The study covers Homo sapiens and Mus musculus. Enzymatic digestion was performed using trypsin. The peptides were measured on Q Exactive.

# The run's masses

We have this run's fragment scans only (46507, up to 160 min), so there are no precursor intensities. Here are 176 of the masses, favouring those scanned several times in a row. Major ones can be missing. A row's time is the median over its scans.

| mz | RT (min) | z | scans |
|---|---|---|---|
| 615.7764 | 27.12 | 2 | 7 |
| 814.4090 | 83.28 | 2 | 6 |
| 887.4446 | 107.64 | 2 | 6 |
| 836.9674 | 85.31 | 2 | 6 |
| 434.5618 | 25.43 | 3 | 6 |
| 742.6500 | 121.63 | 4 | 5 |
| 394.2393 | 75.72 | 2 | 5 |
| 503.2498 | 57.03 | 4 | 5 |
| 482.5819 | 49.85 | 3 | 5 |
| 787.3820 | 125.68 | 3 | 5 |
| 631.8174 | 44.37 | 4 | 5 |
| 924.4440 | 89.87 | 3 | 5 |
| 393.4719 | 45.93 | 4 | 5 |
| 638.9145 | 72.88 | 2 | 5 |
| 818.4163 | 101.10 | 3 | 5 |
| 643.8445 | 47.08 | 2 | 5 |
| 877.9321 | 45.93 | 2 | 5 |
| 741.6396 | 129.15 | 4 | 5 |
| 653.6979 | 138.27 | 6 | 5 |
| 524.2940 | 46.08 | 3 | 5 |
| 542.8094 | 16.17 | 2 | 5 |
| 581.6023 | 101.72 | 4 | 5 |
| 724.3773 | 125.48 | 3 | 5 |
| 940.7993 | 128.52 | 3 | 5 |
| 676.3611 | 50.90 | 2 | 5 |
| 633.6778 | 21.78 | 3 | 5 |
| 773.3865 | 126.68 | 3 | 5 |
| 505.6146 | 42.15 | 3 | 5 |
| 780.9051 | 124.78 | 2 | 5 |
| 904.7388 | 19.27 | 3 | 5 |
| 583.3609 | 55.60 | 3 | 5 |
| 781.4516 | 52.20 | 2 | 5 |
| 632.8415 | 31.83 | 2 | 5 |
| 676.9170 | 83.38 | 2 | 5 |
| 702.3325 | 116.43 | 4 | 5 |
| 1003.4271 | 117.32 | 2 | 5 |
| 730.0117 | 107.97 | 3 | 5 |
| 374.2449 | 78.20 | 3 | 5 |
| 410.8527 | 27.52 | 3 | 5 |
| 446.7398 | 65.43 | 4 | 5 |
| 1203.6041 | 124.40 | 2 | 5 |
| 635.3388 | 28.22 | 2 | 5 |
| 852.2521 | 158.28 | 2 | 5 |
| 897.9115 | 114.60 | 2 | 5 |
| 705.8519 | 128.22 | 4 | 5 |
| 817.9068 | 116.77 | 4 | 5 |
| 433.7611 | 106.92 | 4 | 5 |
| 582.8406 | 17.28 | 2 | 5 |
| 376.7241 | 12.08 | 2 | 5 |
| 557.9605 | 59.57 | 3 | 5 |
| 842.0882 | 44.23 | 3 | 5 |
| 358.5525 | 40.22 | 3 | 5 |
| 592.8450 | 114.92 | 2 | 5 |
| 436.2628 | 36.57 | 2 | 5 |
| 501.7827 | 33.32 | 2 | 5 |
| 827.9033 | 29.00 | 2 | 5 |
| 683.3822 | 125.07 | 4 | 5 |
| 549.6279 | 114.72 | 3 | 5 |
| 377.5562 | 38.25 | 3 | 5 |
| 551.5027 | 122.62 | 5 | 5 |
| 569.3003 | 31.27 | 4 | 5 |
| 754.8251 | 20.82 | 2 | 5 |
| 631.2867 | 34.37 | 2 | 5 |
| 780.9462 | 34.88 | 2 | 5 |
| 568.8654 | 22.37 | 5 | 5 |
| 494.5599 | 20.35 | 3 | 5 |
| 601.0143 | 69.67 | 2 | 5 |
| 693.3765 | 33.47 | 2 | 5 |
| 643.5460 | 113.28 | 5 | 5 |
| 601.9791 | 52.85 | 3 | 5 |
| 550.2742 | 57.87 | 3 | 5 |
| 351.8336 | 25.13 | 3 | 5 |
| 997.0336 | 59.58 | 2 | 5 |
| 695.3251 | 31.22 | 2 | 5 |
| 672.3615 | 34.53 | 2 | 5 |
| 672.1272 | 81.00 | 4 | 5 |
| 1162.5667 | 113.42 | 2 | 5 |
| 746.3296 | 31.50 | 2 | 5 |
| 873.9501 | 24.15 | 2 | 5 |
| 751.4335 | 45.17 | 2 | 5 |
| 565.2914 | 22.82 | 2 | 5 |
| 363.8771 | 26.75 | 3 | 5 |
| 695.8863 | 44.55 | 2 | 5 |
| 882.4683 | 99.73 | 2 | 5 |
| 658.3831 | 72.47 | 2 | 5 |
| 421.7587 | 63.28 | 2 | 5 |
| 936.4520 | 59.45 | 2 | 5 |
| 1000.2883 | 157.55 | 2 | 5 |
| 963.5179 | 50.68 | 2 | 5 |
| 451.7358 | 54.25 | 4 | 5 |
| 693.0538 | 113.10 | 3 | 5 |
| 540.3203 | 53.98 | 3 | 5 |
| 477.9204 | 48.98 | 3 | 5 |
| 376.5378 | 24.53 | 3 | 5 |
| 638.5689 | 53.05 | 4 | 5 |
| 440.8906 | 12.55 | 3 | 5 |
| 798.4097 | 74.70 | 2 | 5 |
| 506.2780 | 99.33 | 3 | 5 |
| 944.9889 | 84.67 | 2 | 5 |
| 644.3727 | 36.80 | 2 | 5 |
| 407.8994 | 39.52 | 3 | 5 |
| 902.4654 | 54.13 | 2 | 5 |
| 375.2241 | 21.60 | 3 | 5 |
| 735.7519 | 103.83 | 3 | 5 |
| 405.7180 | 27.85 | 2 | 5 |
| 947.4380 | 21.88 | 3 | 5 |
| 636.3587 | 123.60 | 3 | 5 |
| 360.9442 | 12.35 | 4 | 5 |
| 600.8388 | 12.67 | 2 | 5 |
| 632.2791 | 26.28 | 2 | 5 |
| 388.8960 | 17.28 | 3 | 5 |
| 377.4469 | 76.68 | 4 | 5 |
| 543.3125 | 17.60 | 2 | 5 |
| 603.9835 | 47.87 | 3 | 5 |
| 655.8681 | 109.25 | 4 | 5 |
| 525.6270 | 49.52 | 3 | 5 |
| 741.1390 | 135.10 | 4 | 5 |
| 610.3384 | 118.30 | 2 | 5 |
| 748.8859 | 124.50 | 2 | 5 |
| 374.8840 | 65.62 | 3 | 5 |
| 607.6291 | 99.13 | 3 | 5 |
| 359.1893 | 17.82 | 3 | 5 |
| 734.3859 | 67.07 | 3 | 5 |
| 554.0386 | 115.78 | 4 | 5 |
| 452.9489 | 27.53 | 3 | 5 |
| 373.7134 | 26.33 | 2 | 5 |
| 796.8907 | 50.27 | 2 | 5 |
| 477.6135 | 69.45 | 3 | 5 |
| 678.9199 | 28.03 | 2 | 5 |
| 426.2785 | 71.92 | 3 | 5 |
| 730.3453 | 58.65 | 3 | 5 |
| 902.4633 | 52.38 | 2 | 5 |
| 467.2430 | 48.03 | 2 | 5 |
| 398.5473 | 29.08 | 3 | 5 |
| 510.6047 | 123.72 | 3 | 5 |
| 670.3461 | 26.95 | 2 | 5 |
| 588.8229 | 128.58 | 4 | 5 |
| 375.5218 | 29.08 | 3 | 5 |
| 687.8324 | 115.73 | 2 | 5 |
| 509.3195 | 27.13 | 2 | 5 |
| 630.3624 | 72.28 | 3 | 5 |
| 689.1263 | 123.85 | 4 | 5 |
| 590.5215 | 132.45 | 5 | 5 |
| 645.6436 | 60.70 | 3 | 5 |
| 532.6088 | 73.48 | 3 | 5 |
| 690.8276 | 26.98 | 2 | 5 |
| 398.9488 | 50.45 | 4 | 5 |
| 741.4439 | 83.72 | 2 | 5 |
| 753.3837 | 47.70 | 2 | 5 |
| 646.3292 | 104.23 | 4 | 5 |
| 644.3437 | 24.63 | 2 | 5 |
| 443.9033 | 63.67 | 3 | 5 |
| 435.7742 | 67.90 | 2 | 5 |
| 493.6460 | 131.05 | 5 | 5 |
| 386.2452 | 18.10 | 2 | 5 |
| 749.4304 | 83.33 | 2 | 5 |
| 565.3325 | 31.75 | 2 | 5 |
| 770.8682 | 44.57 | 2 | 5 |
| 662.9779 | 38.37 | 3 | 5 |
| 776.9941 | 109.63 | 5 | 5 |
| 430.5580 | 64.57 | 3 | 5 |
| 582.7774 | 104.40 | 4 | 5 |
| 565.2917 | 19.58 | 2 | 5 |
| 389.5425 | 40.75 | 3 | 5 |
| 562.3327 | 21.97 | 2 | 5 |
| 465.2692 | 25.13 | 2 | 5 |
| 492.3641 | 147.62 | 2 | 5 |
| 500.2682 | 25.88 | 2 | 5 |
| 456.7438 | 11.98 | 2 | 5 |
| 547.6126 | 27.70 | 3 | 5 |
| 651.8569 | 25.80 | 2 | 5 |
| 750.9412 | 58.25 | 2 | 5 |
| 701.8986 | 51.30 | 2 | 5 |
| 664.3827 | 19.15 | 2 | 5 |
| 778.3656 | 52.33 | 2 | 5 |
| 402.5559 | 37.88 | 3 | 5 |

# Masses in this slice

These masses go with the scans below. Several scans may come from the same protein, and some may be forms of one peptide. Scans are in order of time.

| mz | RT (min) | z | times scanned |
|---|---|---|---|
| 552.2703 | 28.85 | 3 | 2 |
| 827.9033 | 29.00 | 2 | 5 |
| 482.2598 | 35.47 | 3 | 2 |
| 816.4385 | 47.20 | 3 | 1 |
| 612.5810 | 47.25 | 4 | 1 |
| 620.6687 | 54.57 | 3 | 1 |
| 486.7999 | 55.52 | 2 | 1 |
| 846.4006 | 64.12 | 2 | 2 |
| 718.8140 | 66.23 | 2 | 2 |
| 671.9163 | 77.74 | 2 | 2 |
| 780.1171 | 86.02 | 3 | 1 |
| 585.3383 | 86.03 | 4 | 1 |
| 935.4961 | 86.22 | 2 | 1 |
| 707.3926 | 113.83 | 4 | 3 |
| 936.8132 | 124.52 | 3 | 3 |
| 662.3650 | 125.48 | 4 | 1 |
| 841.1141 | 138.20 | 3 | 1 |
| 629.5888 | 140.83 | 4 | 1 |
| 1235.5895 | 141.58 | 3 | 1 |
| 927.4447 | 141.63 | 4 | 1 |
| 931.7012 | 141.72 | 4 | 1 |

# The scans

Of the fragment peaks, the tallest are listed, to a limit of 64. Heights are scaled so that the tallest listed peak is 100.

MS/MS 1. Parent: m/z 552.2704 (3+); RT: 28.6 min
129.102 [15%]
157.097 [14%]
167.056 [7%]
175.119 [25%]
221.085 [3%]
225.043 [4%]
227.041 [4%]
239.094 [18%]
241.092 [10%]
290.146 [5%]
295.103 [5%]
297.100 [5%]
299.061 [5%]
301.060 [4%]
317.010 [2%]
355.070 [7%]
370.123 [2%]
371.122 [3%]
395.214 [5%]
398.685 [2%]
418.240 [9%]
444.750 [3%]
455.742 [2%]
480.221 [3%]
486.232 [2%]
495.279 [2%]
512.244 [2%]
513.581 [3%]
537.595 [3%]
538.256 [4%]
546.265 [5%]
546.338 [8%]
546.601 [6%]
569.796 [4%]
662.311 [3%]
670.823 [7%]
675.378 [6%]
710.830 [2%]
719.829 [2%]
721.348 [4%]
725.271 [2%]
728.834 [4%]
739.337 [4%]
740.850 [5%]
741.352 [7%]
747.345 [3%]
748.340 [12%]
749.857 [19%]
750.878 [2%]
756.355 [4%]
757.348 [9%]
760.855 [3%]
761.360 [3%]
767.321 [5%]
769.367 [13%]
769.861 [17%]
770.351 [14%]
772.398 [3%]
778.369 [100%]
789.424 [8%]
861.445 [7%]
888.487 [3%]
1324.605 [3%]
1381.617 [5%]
Fragment matches: y1 +R = 175.119; y2 +D = 290.146; y3 +K = 418.240; y4 +K = 546.338; y5 +E = 675.378; y6 +N = 789.424; y6 2+ = 395.214; y7 +V = 888.487; y7 2+ = 444.750; y9 2+ +VE[+21.9819] = 569.796; y11 2+ +SD = 670.823; y12 2+ +T = 721.348; y13 2+ +G = 749.857; y14 2+ +G = 778.369; b2 +VG = 157.097; b8 = 767.321; b14 2+ = 740.850; y6-NH3 = 772.398; y11-NH3 2+ = 662.311; y13-NH3 2+ = 741.352; y14-H2O 2+ = 769.367; y14-NH3 2+ = 769.861; a2 = 129.102; precursor-H2O 3+ = 546.265; precursor-NH3 3+ = 546.601
Likeliest peptide: VGGTSDVEVNEKKDR, carrying a sodium ion in place of a proton (+21.982 Da) at an undetermined site (fairly confident)
Protein: 60 kDa heat shock protein, mitochondrial (HSPD1, P10809)

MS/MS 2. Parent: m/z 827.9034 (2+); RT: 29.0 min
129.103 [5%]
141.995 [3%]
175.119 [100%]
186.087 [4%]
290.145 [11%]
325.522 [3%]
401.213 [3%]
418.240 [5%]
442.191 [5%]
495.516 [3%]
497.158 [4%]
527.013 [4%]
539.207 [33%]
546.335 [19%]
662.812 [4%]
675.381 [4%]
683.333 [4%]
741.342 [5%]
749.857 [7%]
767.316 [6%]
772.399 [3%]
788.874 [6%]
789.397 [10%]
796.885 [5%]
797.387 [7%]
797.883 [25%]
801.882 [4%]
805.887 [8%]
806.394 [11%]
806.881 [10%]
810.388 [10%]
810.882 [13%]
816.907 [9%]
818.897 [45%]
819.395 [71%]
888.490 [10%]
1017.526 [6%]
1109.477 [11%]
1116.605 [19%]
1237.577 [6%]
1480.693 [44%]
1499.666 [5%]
The same neutral mass as scan 1, at another charge and at about the same time. A modification may sit on another residue here, which would move the fragments between the two sites. Shared peaks include scan 1's b8, y1, y2, y3, y4, y5, y7 and y13 2+.
Fragment matches: y1 +R = 175.119; y2 +D = 290.145; y3 +K = 418.240; y4 +K = 546.335; y5 +E = 675.381; y7 +VN = 888.490; y8 +E = 1017.526; y9 +V = 1116.605; y13 2+ = 749.857; b6 = 539.207; b8 +VE = 767.316; b11 +VNE = 1109.477; b12 +K = 1237.577; b13 2+ +K = 683.333; b14 +D = 1480.693; y3-NH3 = 401.213; y6-NH3 = 772.399; y13-NH3 2+ = 741.342; a2 = 129.103; precursor-H2O 2+ = 818.897; precursor-NH3 2+ = 819.395
Likeliest peptide: VGGTSDVEVNEKKDR + a sodium ion in place of a proton (+21.982 Da) (site open) (fairly confident)
Protein: 60 kDa heat shock protein, mitochondrial (HSPD1, P10809)

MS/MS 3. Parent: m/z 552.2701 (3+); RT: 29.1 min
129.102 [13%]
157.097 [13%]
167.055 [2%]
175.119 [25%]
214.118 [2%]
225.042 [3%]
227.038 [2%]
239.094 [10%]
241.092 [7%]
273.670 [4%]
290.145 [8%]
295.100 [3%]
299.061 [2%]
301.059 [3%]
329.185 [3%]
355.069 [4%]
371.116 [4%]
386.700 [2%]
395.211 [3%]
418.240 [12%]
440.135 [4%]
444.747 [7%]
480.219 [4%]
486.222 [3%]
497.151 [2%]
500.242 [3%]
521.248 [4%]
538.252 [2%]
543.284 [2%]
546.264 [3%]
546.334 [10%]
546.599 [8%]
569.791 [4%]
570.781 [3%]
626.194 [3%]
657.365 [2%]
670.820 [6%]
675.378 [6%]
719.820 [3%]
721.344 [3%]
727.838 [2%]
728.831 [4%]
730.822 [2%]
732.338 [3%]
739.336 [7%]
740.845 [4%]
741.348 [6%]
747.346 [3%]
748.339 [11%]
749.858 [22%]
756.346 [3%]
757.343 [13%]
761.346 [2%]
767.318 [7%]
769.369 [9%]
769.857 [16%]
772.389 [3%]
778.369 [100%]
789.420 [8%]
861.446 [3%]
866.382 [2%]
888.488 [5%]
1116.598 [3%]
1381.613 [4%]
The same precursor as scan 1 and at about the same time. A modification may sit on another residue here, which would move the fragments between the two sites. The peaks in common include that scan's y6, y6 2+, y7, y7 2+, y11 2+, y12 2+, y13 2+ and y14 2+.
Fragment matches: y1 +R = 175.119; y2 +D = 290.145; y3 +K = 418.240; y4 +K = 546.334; y4 2+ = 273.670; y5 +E = 675.378; y6 +N = 789.420; y6 2+ = 395.211; y7 +V = 888.488; y7 2+ = 444.747; y9 +VE = 1116.598; y11 2+ +SD[+21.9819] = 670.820; y12 2+ +T = 721.344; y13 2+ +G = 749.858; y13 3+ = 500.242; y14 2+ +G = 778.369; b2 +VG = 157.097; b3 +G = 214.118; b8 = 767.318; b9 +V = 866.382; b14 2+ = 740.845; y5-H2O = 657.365; y5-H2O 2+ = 329.185; y6-NH3 = 772.389; y6-NH3 2+ = 386.700; y13-NH3 2+ = 741.348; y14-H2O 2+ = 769.369; y14-NH3 2+ = 769.857; b14-NH3 2+ = 732.338; a2 = 129.102; precursor-H2O 3+ = 546.264; precursor-NH3 3+ = 546.599
Likeliest peptide: VGGTSDVEVNEKKDR + a sodium ion in place of a proton (+21.982 Da) (site open) (fairly confident)
Protein: 60 kDa heat shock protein, mitochondrial (HSPD1, P10809)

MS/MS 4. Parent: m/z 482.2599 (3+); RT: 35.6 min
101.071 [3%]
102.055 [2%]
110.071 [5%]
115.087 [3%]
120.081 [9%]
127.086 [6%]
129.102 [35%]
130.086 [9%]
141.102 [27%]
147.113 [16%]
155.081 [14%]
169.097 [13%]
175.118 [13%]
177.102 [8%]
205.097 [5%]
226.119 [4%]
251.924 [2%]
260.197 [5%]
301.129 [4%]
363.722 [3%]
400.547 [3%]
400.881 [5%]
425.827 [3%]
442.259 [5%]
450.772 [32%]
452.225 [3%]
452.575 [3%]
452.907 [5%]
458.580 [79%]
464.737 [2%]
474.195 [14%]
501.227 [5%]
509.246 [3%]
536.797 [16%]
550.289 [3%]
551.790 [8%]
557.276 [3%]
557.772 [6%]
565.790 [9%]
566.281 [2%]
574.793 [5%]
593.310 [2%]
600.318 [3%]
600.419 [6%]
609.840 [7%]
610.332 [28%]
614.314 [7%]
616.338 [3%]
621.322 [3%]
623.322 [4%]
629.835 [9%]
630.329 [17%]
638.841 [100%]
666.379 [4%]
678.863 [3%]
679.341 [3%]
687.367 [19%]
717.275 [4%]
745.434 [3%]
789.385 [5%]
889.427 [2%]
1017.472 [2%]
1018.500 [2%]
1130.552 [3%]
Fragment matches: y1 +K = 147.113; y2 +L = 260.197; y7 2+ = 450.772; y9 2+ +GD = 536.797; y10 2+ +F = 610.332; y11 2+ +G = 638.841; y12 2+ +P = 687.367; y12 3+ = 458.580; b2 +AP = 169.097; b3 +G = 226.119; y1-H2O = 129.102; y1-NH3 = 130.086; y7-NH3 2+ = 442.259; y11-H2O 2+ = 629.835; y11-NH3 2+ = 630.329; a2 = 141.102; int. PG-CO = 127.086; int. PG = 155.081; int. GF-CO = 177.102; int. GF = 205.097; int. PGFGD = 474.195; immonium Q = 101.071; immonium F = 120.081
Likeliest peptide: APGFGDNRKNQLK (confident)
Protein: 60 kDa heat shock protein, mitochondrial (HSPD1, P10809)

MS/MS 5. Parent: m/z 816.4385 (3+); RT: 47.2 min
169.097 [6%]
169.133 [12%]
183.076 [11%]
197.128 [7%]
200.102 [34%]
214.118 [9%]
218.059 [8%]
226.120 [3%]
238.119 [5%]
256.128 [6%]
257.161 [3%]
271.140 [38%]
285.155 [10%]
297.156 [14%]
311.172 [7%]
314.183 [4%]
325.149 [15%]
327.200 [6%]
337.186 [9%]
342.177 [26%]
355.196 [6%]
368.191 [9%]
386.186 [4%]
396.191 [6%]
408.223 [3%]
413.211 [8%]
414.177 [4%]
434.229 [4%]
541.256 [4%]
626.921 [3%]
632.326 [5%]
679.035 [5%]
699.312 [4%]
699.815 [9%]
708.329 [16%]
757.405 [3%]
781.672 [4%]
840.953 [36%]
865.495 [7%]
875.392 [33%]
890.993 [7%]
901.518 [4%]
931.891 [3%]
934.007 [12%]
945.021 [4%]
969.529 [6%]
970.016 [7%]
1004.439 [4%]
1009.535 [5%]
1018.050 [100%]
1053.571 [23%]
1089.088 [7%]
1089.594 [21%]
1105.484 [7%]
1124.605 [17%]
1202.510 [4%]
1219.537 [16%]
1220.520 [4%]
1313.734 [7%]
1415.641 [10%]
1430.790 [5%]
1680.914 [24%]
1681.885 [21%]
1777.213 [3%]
Fragment matches: y4 = 434.229; y6 +PT = 632.326; y12 = 1313.734; y16 = 1680.914; y16 2+ = 840.953; y18 2+ +SV = 934.007; y19 2+ +A = 969.529; y20 2+ +P = 1018.050; y21 2+ +A = 1053.571; y22 2+ +A = 1089.088; y23 2+ +A = 1124.605; b2 +AQ = 200.102; b3 +A = 271.140; b4 +A = 342.177; b5 +A = 413.211; y20-NH3 2+ = 1009.535; b2-NH3 = 183.076; b4-NH3 = 325.149; b5-NH3 = 396.191; a4 = 314.183; int. AP = 169.097; int. VP-CO = 169.133; int. VP = 197.128; int. AAA = 214.118; int. PAS-H2O = 238.119; int. PAS = 256.128; int. PAQ = 297.156; int. AAAP = 311.172; int. PTK = 327.200; int. PASV = 355.196; int. PAQA = 368.191
Likeliest peptide: AQAAAPASVPAQAPKRTQAPTKASE (fairly confident)
Protein: Large ribosomal subunit protein eL29 (RPL29, P47914)
Apparently also in the isolation window: GC[+57.0215]PVNTEPSGPTC[+57.0215]EK, charge 2, m/z 816.85; its peaks: b2 = 218.059; y8 = 875.392; y9 = 1004.439; y10 = 1105.484; y13 = 1415.641

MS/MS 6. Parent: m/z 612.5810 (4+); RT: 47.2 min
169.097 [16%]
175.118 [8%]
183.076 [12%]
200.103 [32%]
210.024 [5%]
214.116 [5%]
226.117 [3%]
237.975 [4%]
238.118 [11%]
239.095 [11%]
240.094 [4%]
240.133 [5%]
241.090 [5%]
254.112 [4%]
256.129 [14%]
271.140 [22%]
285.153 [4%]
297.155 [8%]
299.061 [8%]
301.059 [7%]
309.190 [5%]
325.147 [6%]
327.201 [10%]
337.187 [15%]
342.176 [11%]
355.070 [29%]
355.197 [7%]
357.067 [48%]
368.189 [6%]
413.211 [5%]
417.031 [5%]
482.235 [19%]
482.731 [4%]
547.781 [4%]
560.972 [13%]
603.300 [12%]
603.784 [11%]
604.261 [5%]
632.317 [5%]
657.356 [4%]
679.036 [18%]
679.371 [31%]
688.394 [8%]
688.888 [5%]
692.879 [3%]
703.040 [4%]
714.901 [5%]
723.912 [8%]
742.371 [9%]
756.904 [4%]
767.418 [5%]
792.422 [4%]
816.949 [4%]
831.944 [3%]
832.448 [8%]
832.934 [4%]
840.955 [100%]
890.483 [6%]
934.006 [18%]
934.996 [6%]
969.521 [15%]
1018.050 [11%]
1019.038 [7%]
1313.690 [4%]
The same neutral mass as scan 5, in a different charge state and at about the same time. Shared peaks include that scan's b3, b4, b5, y6, y16 2+, y18 2+, y19 2+ and y20 2+.
Fragment matches: y6 = 632.317; y12 2+ = 657.356; y13 2+ +A = 692.879; y14 2+ +Q = 756.904; y15 2+ +A = 792.422; y16 2+ +P = 840.955; y16 3+ = 560.972; y17 2+ +V = 890.483; y18 2+ +S = 934.006; y19 2+ +A = 969.521; y20 2+ +P = 1018.050; y20 3+ = 679.036; b2 +AQ = 200.103; b3 +A = 271.140; b4 +A = 342.176; b5 +A = 413.211; y16-H2O 2+ = 831.944; y16-NH3 2+ = 832.448; b2-NH3 = 183.076; b3-NH3 = 254.112; b4-NH3 = 325.147; int. AP = 169.097; int. AAA = 214.116; int. PAS-H2O = 238.118; int. AAP = 240.133; int. PAS = 256.129; int. PAQ = 297.155; int. PTK-H2O = 309.190; int. PTK = 327.201; int. PASV = 355.197; int. PAQA = 368.189; y20 3+ iso1 = 679.371
Likeliest peptide: AQAAAPASVPAQAPKRTQAPTKASE (confident)
Protein: Large ribosomal subunit protein eL29 (RPL29, P47914)

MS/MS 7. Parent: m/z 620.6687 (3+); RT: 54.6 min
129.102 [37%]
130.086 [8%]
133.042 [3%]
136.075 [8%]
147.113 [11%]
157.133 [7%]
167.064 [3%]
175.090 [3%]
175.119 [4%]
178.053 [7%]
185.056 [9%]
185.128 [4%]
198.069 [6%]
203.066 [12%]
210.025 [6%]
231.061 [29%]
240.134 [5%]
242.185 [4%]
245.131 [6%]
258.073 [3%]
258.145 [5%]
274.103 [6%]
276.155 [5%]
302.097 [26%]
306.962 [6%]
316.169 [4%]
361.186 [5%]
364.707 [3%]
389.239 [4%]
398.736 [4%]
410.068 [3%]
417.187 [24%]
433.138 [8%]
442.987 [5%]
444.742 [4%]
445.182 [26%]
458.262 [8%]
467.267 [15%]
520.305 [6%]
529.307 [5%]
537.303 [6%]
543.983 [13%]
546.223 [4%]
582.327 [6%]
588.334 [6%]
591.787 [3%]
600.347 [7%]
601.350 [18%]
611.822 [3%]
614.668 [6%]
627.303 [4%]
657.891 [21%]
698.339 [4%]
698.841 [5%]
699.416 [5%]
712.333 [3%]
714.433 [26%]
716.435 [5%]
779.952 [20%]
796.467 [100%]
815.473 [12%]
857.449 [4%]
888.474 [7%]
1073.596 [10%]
Fragment matches: y1 +K = 147.113; y2 +E = 276.155; y3 +I = 389.239; y5 +AQ = 588.334; y6 +K = 716.435; y8 +GD = 888.474; y8 2+ = 444.742; y10 +GK = 1073.596; y10 2+ = 537.303; y11 2+ +K = 601.350; y12 2+ +L = 657.891; y13 2+ +L = 714.433; y14 2+ +M = 779.952; y14 3+ = 520.305; y15 2+ +A = 815.473; y15 3+ = 543.983; y16 3+ +D = 582.327; b2 +DD = 231.061; b3 +A = 302.097; b4 +M = 433.138; b5 +L = 546.223; b16 2+ = 857.449; y1-H2O = 129.102; y1-NH3 = 130.086; y2-H2O = 258.145; a2 = 203.066; a3 = 274.103; precursor-H2O 3+ = 614.668; int. LK = 242.185; int. ML = 245.131; int. AML = 316.169
Likeliest peptide: DDAMLLKGKGDKAQIEK (confident)
Protein: 60 kDa heat shock protein, mitochondrial (HSPD1, P10809)

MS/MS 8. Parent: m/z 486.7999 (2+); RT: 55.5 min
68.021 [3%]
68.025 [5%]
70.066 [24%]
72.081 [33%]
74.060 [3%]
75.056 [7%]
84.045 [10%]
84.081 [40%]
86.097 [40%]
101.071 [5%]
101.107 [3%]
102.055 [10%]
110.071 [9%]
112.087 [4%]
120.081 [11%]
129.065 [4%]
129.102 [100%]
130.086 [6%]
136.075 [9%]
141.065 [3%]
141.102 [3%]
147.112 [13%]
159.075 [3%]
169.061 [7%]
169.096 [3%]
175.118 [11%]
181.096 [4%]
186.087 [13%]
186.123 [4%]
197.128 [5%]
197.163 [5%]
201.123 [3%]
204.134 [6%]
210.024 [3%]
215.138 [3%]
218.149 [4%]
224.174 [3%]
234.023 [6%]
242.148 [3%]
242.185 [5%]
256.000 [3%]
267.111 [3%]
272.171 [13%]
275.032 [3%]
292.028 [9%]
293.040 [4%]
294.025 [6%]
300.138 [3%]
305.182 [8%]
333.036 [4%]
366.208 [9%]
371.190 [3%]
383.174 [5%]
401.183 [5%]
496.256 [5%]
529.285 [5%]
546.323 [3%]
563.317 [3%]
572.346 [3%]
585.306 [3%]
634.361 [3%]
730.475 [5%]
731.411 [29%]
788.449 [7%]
Fragment matches: y1 +K = 147.112; y2 +A = 218.149; y5 +MTI = 563.317; y6 +A = 634.361; y7 +P = 731.411; y7 2+ = 366.208; b2 +KI = 242.185; y1-H2O = 129.102; y1-NH3 = 130.086; y2-NH3 = 201.123; b2-H2O = 224.174; b4-NH3 2+ = 197.128; a1 = 101.107; int. PAM = 300.138; int. PAMT = 401.183; int. PAMTIA = 585.306; immonium P = 70.066; immonium T = 74.060; immonium K-NH3 = 84.081; immonium L/I = 86.097
Likeliest peptide: KIPAMTIAK (confident)
Protein: 60 kDa heat shock protein, mitochondrial (HSPD1, P10809)

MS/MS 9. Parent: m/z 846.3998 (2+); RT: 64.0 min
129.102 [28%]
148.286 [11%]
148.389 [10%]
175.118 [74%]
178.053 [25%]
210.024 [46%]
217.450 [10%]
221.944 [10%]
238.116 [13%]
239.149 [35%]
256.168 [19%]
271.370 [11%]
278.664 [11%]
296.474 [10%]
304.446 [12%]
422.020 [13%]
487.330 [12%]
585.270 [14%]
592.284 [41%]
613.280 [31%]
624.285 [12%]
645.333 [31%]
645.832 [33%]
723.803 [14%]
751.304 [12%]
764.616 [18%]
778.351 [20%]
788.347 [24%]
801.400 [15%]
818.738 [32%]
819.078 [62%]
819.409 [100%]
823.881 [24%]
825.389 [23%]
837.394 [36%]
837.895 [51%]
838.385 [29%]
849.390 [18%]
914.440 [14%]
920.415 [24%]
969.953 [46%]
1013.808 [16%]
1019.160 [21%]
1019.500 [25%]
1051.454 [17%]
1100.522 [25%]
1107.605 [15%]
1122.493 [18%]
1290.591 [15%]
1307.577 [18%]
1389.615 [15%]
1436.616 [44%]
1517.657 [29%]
Fragment matches: y1 +R = 175.118; y5 = 592.284; y7 +GE = 778.351; y8 +A = 849.390; y9 +A = 920.415; y10 +M = 1051.454; y11 +A = 1122.493; y14 +GGA = 1307.577; y15 +E = 1436.616; b10 = 914.440; b12 +GE = 1100.522; b15 +SMA = 1389.615; b16 +Q = 1517.657; y16-NH3 2+ = 788.347; b2-NH3 = 239.149; b9-H2O = 825.389; b13-H2O 2+ = 585.270; precursor-H2O 2+ = 837.394; precursor-NH3 2+ = 837.895
Likeliest peptide: VREGGAAMAAGESMAQR (confident)
Protein: Oligoribonuclease, mitochondrial (REXO2, Q9Y3B8)

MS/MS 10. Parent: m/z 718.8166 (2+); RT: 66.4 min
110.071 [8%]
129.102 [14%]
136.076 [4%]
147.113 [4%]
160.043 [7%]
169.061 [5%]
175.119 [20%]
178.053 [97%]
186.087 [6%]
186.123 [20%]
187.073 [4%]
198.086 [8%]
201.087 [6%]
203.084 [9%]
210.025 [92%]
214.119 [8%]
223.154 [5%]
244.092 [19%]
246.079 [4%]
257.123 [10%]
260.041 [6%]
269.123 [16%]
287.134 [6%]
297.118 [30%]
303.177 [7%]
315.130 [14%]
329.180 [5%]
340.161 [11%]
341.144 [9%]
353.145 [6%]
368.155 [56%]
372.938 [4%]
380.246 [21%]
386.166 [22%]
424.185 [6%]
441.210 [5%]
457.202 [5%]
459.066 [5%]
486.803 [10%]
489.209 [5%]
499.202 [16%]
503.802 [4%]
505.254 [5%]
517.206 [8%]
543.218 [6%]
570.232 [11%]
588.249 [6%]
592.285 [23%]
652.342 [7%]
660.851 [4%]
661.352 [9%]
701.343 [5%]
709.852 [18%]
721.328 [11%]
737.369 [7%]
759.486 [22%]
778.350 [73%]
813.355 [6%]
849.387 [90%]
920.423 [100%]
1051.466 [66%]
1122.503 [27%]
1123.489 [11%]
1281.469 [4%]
Compared with scan 9, this peptide measures about 255.17 Da lighter. Shared peaks include scan 9's y1, y5, y7, y8, y9, y10 and y11.
Fragment matches: y1 +R = 175.119; y2 +Q = 303.177; y4 +MA = 505.254; y5 +S = 592.285; y6 +E = 721.328; y7 +G = 778.350; y8 +A = 849.387; y9 +A = 920.423; y10 +M = 1051.466; y11 +A = 1122.503; b2 +EG = 187.073; b3 +G = 244.092; b4 +A = 315.130; b5 +A = 386.166; b6 +M = 517.206; b7 +A = 588.249; b2-H2O = 169.061; b4-H2O = 297.118; b5-H2O = 368.155; b7-H2O = 570.232; a4 = 287.134; a6 = 489.209; int. GGA = 186.087; int. AM = 203.084; int. GGAA = 257.123
Likeliest peptide: EGGAAMAAGESMAQR (confident)
Protein: Oligoribonuclease, mitochondrial (REXO2, Q9Y3B8)

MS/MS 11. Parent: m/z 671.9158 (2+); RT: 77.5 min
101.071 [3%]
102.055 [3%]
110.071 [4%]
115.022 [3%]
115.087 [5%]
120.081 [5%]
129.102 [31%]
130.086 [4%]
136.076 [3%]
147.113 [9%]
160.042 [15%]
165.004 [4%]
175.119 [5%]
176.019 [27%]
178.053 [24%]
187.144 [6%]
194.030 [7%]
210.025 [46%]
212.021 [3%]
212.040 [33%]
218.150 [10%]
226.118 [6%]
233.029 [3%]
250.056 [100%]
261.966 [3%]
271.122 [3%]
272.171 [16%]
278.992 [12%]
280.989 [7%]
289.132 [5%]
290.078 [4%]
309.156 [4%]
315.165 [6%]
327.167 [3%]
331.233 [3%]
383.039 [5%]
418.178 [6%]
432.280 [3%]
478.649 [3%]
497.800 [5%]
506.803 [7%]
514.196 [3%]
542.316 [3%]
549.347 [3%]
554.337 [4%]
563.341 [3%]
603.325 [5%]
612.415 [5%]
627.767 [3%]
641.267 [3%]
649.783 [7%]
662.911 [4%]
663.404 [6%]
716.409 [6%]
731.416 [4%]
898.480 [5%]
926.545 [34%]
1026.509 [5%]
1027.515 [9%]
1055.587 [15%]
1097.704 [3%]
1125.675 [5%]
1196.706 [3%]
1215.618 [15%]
Relative to scan 8, this peptide measures about 370.23 Da heavier. Shared peaks include scan 8's y1, y2 and y7. Moved by the same mass: that scan's b2 to 612.415 (b5 here).
Fragment matches: y1 +K = 147.113; y2 +A = 218.150; y3 +I = 331.233; y4 +T = 432.280; y7 +PAM = 731.416; b5 = 612.415; b9 2+ = 506.803; b10 +I = 1125.675; b10 2+ = 563.341; b11 +A = 1196.706; y1-H2O = 129.102; y1-NH3 = 130.086; b9-H2O 2+ = 497.800; b10-H2O 2+ = 554.337; precursor-H2O 2+ = 662.911; precursor-NH3 2+ = 663.404
Likeliest peptide: RTLKIPAMTIAK (fairly confident)
Protein: 60 kDa heat shock protein, mitochondrial (HSPD1, P10809)

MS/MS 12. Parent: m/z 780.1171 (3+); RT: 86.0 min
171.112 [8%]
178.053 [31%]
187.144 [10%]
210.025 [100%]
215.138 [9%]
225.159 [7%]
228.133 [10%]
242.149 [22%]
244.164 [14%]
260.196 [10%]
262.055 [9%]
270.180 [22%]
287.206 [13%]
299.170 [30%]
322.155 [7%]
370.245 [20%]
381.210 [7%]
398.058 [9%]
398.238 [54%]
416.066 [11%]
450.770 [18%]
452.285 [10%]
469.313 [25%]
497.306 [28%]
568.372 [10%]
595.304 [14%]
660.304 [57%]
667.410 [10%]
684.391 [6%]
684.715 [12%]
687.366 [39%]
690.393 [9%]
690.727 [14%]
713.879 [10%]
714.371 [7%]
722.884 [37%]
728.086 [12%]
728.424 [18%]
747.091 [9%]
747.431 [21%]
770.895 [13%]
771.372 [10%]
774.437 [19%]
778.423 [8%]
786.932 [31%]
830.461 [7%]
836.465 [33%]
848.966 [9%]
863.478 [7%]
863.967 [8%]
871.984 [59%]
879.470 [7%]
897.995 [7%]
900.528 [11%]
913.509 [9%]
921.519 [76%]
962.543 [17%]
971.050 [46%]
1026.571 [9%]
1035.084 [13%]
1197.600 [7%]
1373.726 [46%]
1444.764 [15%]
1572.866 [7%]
Relative to scan 4, the neutral mass is about 893.57 Da heavier. Shared peaks include scan 4's y2, y7 2+ and y12 2+.
Fragment matches: y2 +LK = 260.196; y7 = 900.528; y7 2+ = 450.770; y12 = 1373.726; y12 2+ = 687.366; y13 +A = 1444.764; y13 2+ = 722.884; y14 +K = 1572.866; y14 2+ = 786.932; y15 2+ +V = 836.465; y16 2+ +A = 871.984; y17 2+ +V = 921.519; y18 2+ +V = 971.050; y19 2+ +Q = 1035.084; y19 3+ = 690.393; y20 3+ +L = 728.086; y21 3+ +G = 747.091; b3 +VGL = 270.180; b4 +Q = 398.238; b5 +V = 497.306; b7 +VA = 667.410; y3-H2O = 370.245; y13-H2O 2+ = 713.879; y13-NH3 2+ = 714.371; y14-NH3 2+ = 778.423; y16-NH3 2+ = 863.478; y18-NH3 2+ = 962.543; y19-NH3 2+ = 1026.571; b4-NH3 = 381.210; a5 = 469.313; precursor-NH3 3+ = 774.437; int. GL = 171.112; int. QV = 228.133; int. LQ = 242.149; int. GLQ = 299.170; y19 3+ iso1 = 690.727; y20 3+ iso1 = 728.424; y21 3+ iso1 = 747.431
Likeliest peptide: VGLQVVAVKAPGFGDNRKNQLK (fairly confident)
Protein: 60 kDa heat shock protein, mitochondrial (HSPD1, P10809)

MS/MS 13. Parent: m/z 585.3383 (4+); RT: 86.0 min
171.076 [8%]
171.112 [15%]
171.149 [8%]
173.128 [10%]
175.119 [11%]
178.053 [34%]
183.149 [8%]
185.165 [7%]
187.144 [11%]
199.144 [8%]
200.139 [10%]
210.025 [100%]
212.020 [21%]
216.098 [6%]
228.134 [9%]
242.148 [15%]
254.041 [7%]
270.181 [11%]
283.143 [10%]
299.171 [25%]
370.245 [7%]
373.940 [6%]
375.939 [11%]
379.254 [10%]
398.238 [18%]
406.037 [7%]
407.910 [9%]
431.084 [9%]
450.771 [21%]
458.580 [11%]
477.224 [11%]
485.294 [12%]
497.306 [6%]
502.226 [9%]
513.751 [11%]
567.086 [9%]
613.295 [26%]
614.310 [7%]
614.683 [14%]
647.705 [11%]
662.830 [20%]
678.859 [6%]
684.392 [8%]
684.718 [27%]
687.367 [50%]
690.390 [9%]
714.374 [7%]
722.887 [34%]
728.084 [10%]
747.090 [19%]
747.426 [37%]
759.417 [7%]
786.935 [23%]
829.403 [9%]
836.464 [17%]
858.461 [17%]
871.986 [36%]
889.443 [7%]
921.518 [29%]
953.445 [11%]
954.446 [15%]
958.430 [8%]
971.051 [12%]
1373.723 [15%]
Same neutral mass as scan 12, at another charge and at about the same time. The peaks in common include that scan's y14 2+, y15 2+, y16 2+, y17 2+, y18 2+, y19 3+, y20 3+ and y21 3+.
Fragment matches: y7 2+ = 450.771; y12 = 1373.723; y12 2+ = 687.367; y12 3+ = 458.580; y13 2+ +A = 722.887; y14 2+ +K = 786.935; y15 2+ +V = 836.464; y16 2+ +A = 871.986; y17 2+ +V = 921.518; y17 3+ = 614.683; y18 2+ +V = 971.051; y18 3+ = 647.705; y19 3+ +Q = 690.390; y20 3+ +L = 728.084; y21 3+ +G = 747.090; b3 +VGL = 270.181; b4 +Q = 398.238; b5 +V = 497.306; y3-H2O = 370.245; y12-NH3 2+ = 678.859; y13-NH3 2+ = 714.374; int. GLQ = 299.171; y21 3+ iso1 = 747.426
Likeliest peptide: VGLQVVAVKAPGFGDNRKNQLK (confident)
Protein: 60 kDa heat shock protein, mitochondrial (HSPD1, P10809)

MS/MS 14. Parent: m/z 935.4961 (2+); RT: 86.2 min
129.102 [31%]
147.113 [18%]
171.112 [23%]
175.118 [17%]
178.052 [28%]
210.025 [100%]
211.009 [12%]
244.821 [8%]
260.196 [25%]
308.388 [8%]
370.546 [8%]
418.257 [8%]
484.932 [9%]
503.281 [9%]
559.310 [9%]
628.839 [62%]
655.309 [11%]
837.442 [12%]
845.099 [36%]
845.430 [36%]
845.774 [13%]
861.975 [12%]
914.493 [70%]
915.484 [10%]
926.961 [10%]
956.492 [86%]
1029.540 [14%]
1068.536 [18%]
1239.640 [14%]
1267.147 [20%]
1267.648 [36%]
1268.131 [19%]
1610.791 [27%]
Fragment matches: y1 +K = 147.113; y2 +I = 260.196; y4 +QD = 503.281; y8 = 914.493; b8 = 956.492; b11 +PSV = 1239.640; b14 +QQD = 1610.791; y1-H2O = 129.102
Likeliest peptide: LIGRTWNDPSVQQDIK (fairly confident)
Protein: Endoplasmic reticulum chaperone BiP (HSPA5, P11021)

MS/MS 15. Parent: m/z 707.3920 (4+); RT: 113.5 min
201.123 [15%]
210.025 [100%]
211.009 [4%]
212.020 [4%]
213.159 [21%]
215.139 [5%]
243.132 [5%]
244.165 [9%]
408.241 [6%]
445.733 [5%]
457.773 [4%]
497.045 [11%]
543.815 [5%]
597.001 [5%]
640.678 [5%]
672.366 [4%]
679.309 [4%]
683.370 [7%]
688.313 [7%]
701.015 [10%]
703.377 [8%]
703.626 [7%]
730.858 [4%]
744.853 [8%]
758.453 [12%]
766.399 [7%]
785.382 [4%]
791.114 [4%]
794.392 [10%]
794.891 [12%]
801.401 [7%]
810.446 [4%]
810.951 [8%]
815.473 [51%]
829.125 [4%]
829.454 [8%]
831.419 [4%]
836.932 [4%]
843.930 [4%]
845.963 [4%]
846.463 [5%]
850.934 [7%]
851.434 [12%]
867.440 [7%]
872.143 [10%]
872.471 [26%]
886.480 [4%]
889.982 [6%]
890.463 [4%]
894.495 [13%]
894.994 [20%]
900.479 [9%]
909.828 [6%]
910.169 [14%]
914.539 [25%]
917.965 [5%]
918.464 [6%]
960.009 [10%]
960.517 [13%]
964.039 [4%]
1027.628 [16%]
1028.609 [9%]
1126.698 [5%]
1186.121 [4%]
Fragment matches: y2 +PK = 244.165; y7 = 758.453; y8 +G = 815.473; y8 2+ = 408.241; y9 +V = 914.539; y9 2+ = 457.773; y10 +L = 1027.628; y11 +V = 1126.698; y18 2+ = 964.039; y23 3+ = 829.125; y24 3+ +E = 872.143; y25 3+ +L = 909.828; b2 +VL = 213.159; b8 = 900.479; b12 2+ = 672.366; b14 2+ +DE = 794.392; b15 2+ +I = 850.934; b14-H2O 2+ = 785.382; a8 = 872.471; b14 2+ iso1 = 794.891; y23 3+ iso1 = 829.454; b15 2+ iso1 = 851.434; y25 3+ iso1 = 910.169
Likeliest peptide: VLEDSDLKKSDIDEIVLVGGSTRIPK (fairly confident)
Protein: Endoplasmic reticulum chaperone BiP (HSPA5, P11021)

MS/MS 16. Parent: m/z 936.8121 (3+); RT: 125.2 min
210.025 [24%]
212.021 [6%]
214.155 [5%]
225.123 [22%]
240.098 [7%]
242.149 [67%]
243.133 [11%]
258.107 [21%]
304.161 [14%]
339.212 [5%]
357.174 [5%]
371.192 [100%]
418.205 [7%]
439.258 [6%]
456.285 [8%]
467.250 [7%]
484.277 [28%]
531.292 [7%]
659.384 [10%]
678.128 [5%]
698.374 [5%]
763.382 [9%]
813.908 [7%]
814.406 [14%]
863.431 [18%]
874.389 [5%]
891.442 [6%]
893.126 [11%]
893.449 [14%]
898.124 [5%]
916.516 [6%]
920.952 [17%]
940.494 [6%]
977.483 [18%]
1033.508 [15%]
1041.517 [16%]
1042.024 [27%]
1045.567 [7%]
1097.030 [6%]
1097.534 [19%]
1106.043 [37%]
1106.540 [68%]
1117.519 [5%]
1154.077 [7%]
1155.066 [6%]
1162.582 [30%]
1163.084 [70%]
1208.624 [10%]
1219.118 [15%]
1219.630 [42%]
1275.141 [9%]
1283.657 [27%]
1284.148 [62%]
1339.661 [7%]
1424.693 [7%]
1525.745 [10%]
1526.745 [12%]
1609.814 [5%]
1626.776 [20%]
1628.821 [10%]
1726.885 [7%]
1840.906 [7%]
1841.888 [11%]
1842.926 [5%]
Fragment matches: y2 +ER = 304.161; y3 +N = 418.205; y4 +L = 531.292; y5 +K = 659.384; y7 +KE = 916.516; y8 +E = 1045.567; y9 +Y = 1208.624; y11 +SE = 1424.693; y12 +T = 1525.745; y12 2+ = 763.382; y13 +T = 1626.776; y13 2+ = 813.908; y14 2+ +V = 863.431; y15 +D = 1840.906; y15 2+ = 920.952; y16 2+ +L = 977.483; y17 2+ +Q = 1041.517; y18 2+ +E = 1106.043; y19 2+ +I = 1162.582; y20 2+ +I = 1219.118; y21 2+ +E = 1283.657; b2 +IQ = 242.149; b3 +E = 371.192; b4 +I = 484.277; y18-H2O 2+ = 1097.030; y18-NH3 2+ = 1097.534; y19-NH3 2+ = 1154.077; y21-NH3 2+ = 1275.141; b2-NH3 = 225.123; b4-NH3 = 467.250; a2 = 214.155; a4 = 456.285; int. QE-H2O = 240.098; int. EI = 243.133; int. QE = 258.107; int. QLD = 357.174; y13 2+ iso1 = 814.406; y17 2+ iso1 = 1042.024; y18 2+ iso1 = 1106.540; y19 2+ iso1 = 1163.084; y20 2+ iso1 = 1219.630; y21 2+ iso1 = 1284.148; y12 iso1 = 1526.745
Likeliest peptide: IQEIIEQLDVTTSEYEKEKLNER isolated at M+1 (tentative) or IQEIIEQ[+0.9840]LDVTTSEYEKEKLNER (doubtful)
Protein: 60 kDa heat shock protein, mitochondrial (HSPD1, P10809)

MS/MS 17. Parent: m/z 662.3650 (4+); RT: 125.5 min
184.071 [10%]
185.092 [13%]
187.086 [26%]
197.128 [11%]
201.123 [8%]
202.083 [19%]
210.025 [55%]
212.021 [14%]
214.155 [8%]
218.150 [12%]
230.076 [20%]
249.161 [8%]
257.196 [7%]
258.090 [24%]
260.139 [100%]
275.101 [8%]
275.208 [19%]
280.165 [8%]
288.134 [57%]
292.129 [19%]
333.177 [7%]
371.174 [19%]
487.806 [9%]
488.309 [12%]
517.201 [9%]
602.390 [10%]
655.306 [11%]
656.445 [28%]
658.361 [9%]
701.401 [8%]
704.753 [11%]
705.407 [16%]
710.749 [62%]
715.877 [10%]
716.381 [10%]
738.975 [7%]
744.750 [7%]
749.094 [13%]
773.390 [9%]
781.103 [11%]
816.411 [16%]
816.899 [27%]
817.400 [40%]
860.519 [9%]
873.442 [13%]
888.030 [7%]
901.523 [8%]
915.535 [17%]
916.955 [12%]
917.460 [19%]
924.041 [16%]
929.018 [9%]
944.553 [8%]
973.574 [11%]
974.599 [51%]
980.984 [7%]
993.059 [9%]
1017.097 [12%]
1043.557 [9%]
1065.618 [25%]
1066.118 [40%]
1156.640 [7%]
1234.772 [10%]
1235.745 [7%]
Fragment matches: y2 +KK = 275.208; y5 +VVE = 602.390; y8 +PFK = 974.599; y8 2+ = 487.806; y10 +FL = 1234.772; y15 2+ = 924.041; y16 2+ +V = 973.574; y17 2+ +S = 1017.097; y18 2+ +P = 1065.618; y18 3+ = 710.749; y19 3+ +D = 749.094; b2 +TW = 288.134; b4 +ND = 517.201; y2-H2O = 257.196; y7-NH3 = 860.519; y15-NH3 2+ = 915.535; a2 = 260.139; int. PSVQQD = 655.306; y18 2+ iso1 = 1066.118
Likeliest peptide: TWNDPSVQQDIKFLPFKVVEKK (fairly confident)
Protein: Endoplasmic reticulum chaperone BiP (HSPA5, P11021)

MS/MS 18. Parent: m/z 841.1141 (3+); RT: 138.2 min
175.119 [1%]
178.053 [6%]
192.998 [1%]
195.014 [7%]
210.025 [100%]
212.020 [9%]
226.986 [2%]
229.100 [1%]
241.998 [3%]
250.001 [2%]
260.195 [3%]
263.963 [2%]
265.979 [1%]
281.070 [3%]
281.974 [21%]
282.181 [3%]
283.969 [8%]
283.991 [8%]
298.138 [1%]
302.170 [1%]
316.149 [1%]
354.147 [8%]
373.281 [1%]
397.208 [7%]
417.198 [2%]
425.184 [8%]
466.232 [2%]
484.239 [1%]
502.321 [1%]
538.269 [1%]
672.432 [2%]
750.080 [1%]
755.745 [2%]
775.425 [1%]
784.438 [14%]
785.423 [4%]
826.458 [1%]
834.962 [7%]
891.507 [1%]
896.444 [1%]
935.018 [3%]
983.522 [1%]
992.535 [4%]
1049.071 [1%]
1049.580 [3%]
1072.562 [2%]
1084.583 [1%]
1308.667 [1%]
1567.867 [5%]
Fragment matches: y2 +IK = 260.195; y3 +I = 373.281; y4 +E = 502.321; y6 +GI = 672.432; y14 = 1567.867; y14 2+ = 784.438; y15 2+ +T = 834.962; y16 2+ +L = 891.507; y17 2+ +S = 935.018; y18 2+ +D = 992.535; y19 2+ +L = 1049.071; y20 2+ +A = 1084.583; y21 3+ +P = 755.745; b3 +C[+39.9949]IP = 354.147; b4 +A = 425.184; b5 +L = 538.269; y14-H2O 2+ = 775.425; y15-NH3 2+ = 826.458; y18-H2O 2+ = 983.522; a2 = 229.100; int. IPA = 282.181; int. LDS-H2O = 298.138; int. SLT = 302.170; int. LDS = 316.149; int. PALD = 397.208; int. DSLT = 417.198; int. PALDS = 484.239; y19 2+ iso1 = 1049.580
Likeliest peptide: C[+39.9949]IPALDSLTPANEDQKIGIEIIK (leaning)
Protein: 60 kDa heat shock protein, mitochondrial (HSPD1, P10809), if the peptide is right

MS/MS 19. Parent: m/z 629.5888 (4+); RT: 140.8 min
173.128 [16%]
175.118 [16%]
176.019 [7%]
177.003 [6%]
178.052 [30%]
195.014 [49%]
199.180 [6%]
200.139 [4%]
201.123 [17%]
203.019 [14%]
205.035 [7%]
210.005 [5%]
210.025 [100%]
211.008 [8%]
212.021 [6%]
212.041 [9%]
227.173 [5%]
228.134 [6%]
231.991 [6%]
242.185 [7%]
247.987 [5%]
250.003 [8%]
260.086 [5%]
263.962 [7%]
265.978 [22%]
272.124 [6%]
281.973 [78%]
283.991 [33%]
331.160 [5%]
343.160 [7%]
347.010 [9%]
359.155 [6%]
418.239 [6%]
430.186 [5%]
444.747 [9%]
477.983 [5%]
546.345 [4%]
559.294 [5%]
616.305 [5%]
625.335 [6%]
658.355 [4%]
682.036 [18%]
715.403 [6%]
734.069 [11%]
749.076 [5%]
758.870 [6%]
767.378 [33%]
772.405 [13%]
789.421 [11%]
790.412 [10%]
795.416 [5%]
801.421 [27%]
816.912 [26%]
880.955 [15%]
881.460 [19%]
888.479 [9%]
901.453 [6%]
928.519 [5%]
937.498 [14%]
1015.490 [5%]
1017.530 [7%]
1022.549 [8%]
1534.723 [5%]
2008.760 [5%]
Relative to scan 2, the neutral mass is about 860.53 Da heavier. The peaks in common include scan 2's y1, y3, y7 and y8.
Fragment matches: y1 +R = 175.118; y3 +KD = 418.239; y6 +NEK = 789.421; y7 +V = 888.479; y7 2+ = 444.747; y8 +E = 1017.530; y10 2+ +DV = 616.305; y14 2+ = 767.378; y15 2+ +V = 816.912; y16 2+ +K = 880.955; y17 2+ +L = 937.498; y17 3+ = 625.335; y18 3+ +V = 658.355; y19 2+ +A = 1022.549; y19 3+ = 682.036; y21 3+ +GV = 734.069; y22 3+ +D = 772.405; y23 3+ +S = 801.421; b2 +LS = 201.123; y14-NH3 2+ = 758.870; a2 = 173.128; int. GVA = 228.134; int. SDG = 260.086; int. DGV = 272.124; int. EVN = 343.160; int. SDGV = 359.155; y16 2+ iso1 = 881.460
Likeliest peptide: LSDGVAVLKVGGTSDVEVNEKKDR (confident)
Protein: 60 kDa heat shock protein, mitochondrial (HSPD1, P10809)

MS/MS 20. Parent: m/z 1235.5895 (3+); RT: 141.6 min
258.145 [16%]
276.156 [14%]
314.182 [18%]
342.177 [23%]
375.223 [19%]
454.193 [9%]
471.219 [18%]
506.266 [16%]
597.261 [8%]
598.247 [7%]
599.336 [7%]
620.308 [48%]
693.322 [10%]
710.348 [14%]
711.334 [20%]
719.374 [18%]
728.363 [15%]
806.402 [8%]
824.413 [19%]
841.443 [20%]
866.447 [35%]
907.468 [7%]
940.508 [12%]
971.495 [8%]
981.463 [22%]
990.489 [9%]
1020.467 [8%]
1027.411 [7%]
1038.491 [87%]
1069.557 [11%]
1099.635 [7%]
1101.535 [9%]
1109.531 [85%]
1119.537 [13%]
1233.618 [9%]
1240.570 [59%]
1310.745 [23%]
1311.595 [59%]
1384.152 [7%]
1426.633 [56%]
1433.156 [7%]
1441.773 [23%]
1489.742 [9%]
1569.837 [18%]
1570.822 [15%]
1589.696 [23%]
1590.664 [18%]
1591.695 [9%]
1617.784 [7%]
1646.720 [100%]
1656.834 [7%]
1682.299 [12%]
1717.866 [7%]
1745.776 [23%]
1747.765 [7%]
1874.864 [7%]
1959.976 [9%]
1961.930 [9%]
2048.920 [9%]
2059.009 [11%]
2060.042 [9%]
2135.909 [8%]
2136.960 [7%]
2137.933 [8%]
Fragment matches: y2 +EK = 276.156; y3 +V = 375.223; y4 +M = 506.266; y5 +N = 620.308; y6 +V = 719.374; y7 +F = 866.447; y8 +D = 981.463; y9 +G = 1038.491; y10 +A = 1109.531; y11 +M = 1240.570; y12 +A = 1311.595; y13 +D = 1426.633; y14 +Y = 1589.696; y15 +G = 1646.720; y16 +V = 1745.776; y17 +E = 1874.864; y19 +SS = 2048.920; y20 +S = 2135.909; y30 2+ = 1617.784; y31 2+ +E = 1682.299; b4 = 342.177; b5 +E = 471.219; b8 +GSL = 728.363; b9 +I = 841.443; b10 +V = 940.508; b11 +E = 1069.557; b12 2+ +K = 599.336; b13 +I = 1310.745; b14 +M = 1441.773; b15 +Q = 1569.837; b19 = 1959.976; b20 +V = 2059.009; y2-H2O = 258.145; y9-H2O = 1020.467; b5-NH3 = 454.193; b7-H2O = 597.261; b7-NH3 = 598.247; b8-H2O = 710.348; b8-NH3 = 711.334; b9-NH3 = 824.413; b18-NH3 2+ = 907.468; b19-H2O 2+ = 971.495; a4 = 314.182
Likeliest peptide: NAGVEGSLIVEKIMQSSSEVGYDAMAGDFVNMVEK (confident)
Protein: 60 kDa heat shock protein, mitochondrial (HSPD1, P10809)

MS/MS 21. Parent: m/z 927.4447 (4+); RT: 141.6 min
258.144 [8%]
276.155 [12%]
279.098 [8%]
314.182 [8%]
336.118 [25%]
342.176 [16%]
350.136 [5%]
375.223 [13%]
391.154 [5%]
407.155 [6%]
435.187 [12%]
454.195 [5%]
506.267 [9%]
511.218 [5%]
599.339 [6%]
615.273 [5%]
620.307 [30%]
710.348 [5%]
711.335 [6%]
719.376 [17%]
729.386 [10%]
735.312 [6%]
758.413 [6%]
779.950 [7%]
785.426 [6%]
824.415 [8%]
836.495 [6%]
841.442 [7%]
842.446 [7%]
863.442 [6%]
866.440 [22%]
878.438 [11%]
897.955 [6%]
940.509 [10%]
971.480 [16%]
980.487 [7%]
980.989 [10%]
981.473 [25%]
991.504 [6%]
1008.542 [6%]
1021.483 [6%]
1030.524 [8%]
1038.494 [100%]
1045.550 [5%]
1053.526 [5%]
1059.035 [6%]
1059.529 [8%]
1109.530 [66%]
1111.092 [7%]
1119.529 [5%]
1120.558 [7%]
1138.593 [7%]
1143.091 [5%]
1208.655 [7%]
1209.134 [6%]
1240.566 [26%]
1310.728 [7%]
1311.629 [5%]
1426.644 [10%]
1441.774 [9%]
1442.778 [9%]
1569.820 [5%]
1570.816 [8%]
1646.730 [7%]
Fragment matches: y2 +EK = 276.155; y3 +V = 375.223; y4 +M = 506.267; y5 +N = 620.307; y6 +V = 719.376; y7 +F = 866.440; y8 +D = 981.473; y9 +G = 1038.494; y10 +A = 1109.530; y11 +M = 1240.566; y13 +DA = 1426.644; y15 +GY = 1646.730; b4 = 342.176; b7 +EGS = 615.273; b9 +LI = 841.442; b10 +V = 940.509; b13 +EKI = 1310.728; b14 +M = 1441.774; b15 +Q = 1569.820; b15 2+ = 785.426; b19 2+ = 980.487; y2-H2O = 258.144; b5-NH3 = 454.195; b6-NH3 = 511.218; b8-H2O = 710.348; b8-NH3 = 711.335; b9-NH3 = 824.415; b17-H2O 2+ = 863.442; b19-H2O 2+ = 971.480; a4 = 314.182; int. YD = 279.098; int. GYD = 336.118; int. YDA = 350.136; int. GYDA = 407.155; int. VGYD = 435.187; b9 iso1 = 842.446; b19 2+ iso1 = 980.989; b14 iso1 = 1442.778; b15 iso1 = 1570.816
Likeliest peptide: NAGVEGSLIVEKIMQSSSEVGYDAMAGDFVNMVEK isolated at M+2 (confident)
Protein: 60 kDa heat shock protein, mitochondrial (HSPD1, P10809)

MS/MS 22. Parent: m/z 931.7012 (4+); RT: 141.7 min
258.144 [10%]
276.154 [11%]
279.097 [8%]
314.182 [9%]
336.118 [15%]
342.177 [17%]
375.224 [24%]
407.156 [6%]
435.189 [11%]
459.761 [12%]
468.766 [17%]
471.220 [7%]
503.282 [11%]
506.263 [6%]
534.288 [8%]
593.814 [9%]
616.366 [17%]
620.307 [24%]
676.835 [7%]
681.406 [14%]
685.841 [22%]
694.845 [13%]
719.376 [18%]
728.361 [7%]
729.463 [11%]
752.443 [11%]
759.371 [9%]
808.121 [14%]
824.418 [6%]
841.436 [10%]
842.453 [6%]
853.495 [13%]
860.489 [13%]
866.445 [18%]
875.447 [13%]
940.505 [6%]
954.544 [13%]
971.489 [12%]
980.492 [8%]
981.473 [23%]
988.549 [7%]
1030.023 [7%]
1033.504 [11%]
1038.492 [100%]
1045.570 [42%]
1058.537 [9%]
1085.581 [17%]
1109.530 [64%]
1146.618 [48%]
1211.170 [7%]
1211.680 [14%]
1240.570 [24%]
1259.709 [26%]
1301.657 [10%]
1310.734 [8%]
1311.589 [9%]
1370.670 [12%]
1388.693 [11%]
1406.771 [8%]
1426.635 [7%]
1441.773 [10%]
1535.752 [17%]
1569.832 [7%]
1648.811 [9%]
Fragment matches: y2 +EK = 276.154; y3 +V = 375.224; y4 +M = 506.263; y5 +N = 620.307; y6 +V = 719.376; y7 +F = 866.445; y8 +D = 981.473; y9 +G = 1038.492; y10 +A = 1109.530; b4 = 342.177; b5 +E = 471.220; b8 +GSL = 728.361; b9 +I = 841.436; b10 +V = 940.505; b13 +EKI = 1310.734; b14 +M = 1441.773; b15 +Q = 1569.832; b19 2+ = 980.492; b20 2+ +V = 1030.023; b21 2+ +G = 1058.537; y2-H2O = 258.144; b9-NH3 = 824.418; b19-H2O 2+ = 971.489; a4 = 314.182; int. YD = 279.097; int. GYD = 336.118; int. GYDA = 407.156; int. VGYD = 435.189
Likeliest peptide: NAGVEGSLIVEKIMQSSSEVGYDAM[+15.9949]AGDFVNMVEK isolated at M+3 (leaning) or NAGVEGSLIVEKIM[+15.9949]QSSSEVGYDAMAGDFVNMVEK isolated at M+3 (doubtful)
Protein: 60 kDa heat shock protein, mitochondrial (HSPD1, P10809)

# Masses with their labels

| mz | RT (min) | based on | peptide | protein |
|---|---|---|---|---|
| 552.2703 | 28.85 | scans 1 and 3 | VGGTSDVEVNEKKDR, carrying a sodium ion in place of a proton (+21.982 Da) at an undetermined site | HSPD1 |
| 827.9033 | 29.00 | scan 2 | VGGTSDVEVNEKKDR plus a sodium ion in place of a proton (+21.982 Da), site not determined | HSPD1 |
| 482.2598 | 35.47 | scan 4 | APGFGDNRKNQLK | HSPD1 |
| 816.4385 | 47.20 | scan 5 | AQAAAPASVPAQAPKRTQAPTKASE | RPL29 |
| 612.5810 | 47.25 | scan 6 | AQAAAPASVPAQAPKRTQAPTKASE | RPL29 |
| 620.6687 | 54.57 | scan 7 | DDAMLLKGKGDKAQIEK | HSPD1 |
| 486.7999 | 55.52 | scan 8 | KIPAMTIAK | HSPD1 |
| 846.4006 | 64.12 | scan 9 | VREGGAAMAAGESMAQR | REXO2 |
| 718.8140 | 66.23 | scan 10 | EGGAAMAAGESMAQR | REXO2 |
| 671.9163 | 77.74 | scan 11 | RTLKIPAMTIAK | HSPD1 |
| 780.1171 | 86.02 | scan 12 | VGLQVVAVKAPGFGDNRKNQLK | HSPD1 |
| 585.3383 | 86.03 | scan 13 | VGLQVVAVKAPGFGDNRKNQLK | HSPD1 |
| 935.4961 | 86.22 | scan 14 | LIGRTWNDPSVQQDIK | HSPA5 |
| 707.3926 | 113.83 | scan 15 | VLEDSDLKKSDIDEIVLVGGSTRIPK | HSPA5 |
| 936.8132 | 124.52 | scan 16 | IQEIIEQLDVTTSEYEKEKLNER isolated at M+1 (uncertain) | HSPD1 |
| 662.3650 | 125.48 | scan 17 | TWNDPSVQQDIKFLPFKVVEKK | HSPA5 |
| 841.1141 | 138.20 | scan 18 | C[+39.9949]IPALDSLTPANEDQKIGIEIIK (uncertain) | HSPD1, if the peptide is right |
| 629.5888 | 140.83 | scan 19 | LSDGVAVLKVGGTSDVEVNEKKDR | HSPD1 |
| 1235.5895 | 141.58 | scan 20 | NAGVEGSLIVEKIMQSSSEVGYDAMAGDFVNMVEK | HSPD1 |
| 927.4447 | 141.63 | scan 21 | NAGVEGSLIVEKIMQSSSEVGYDAMAGDFVNMVEK isolated at M+2 | HSPD1 |
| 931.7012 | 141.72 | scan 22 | NAGVEGSLIVEKIMQSSSEVGYDAM[+15.9949]AGDFVNMVEK isolated at M+3 (site uncertain) | HSPD1 |

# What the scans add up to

- Scans 1, 2, 3, 4, 7, 8, 11, 12, 13, 16, 19, 20, 21 and 22: 9 peptides of 60 kDa heat shock protein, mitochondrial (HSPD1, P10809). These scans cover residues 293-314, 353-369, 371-393, 397-420 and 470-516 of its 573 residues. Scan 18 may belong here too.
- Scans 9 and 10: 2 peptides of Oligoribonuclease, mitochondrial (REXO2, Q9Y3B8). These scans cover residues 26-42 of its 237 residues.
- Scans 14, 15 and 17: 3 peptides of Endoplasmic reticulum chaperone BiP (HSPA5, P11021). These scans cover residues 98-123 and 345-370 of its 654 residues.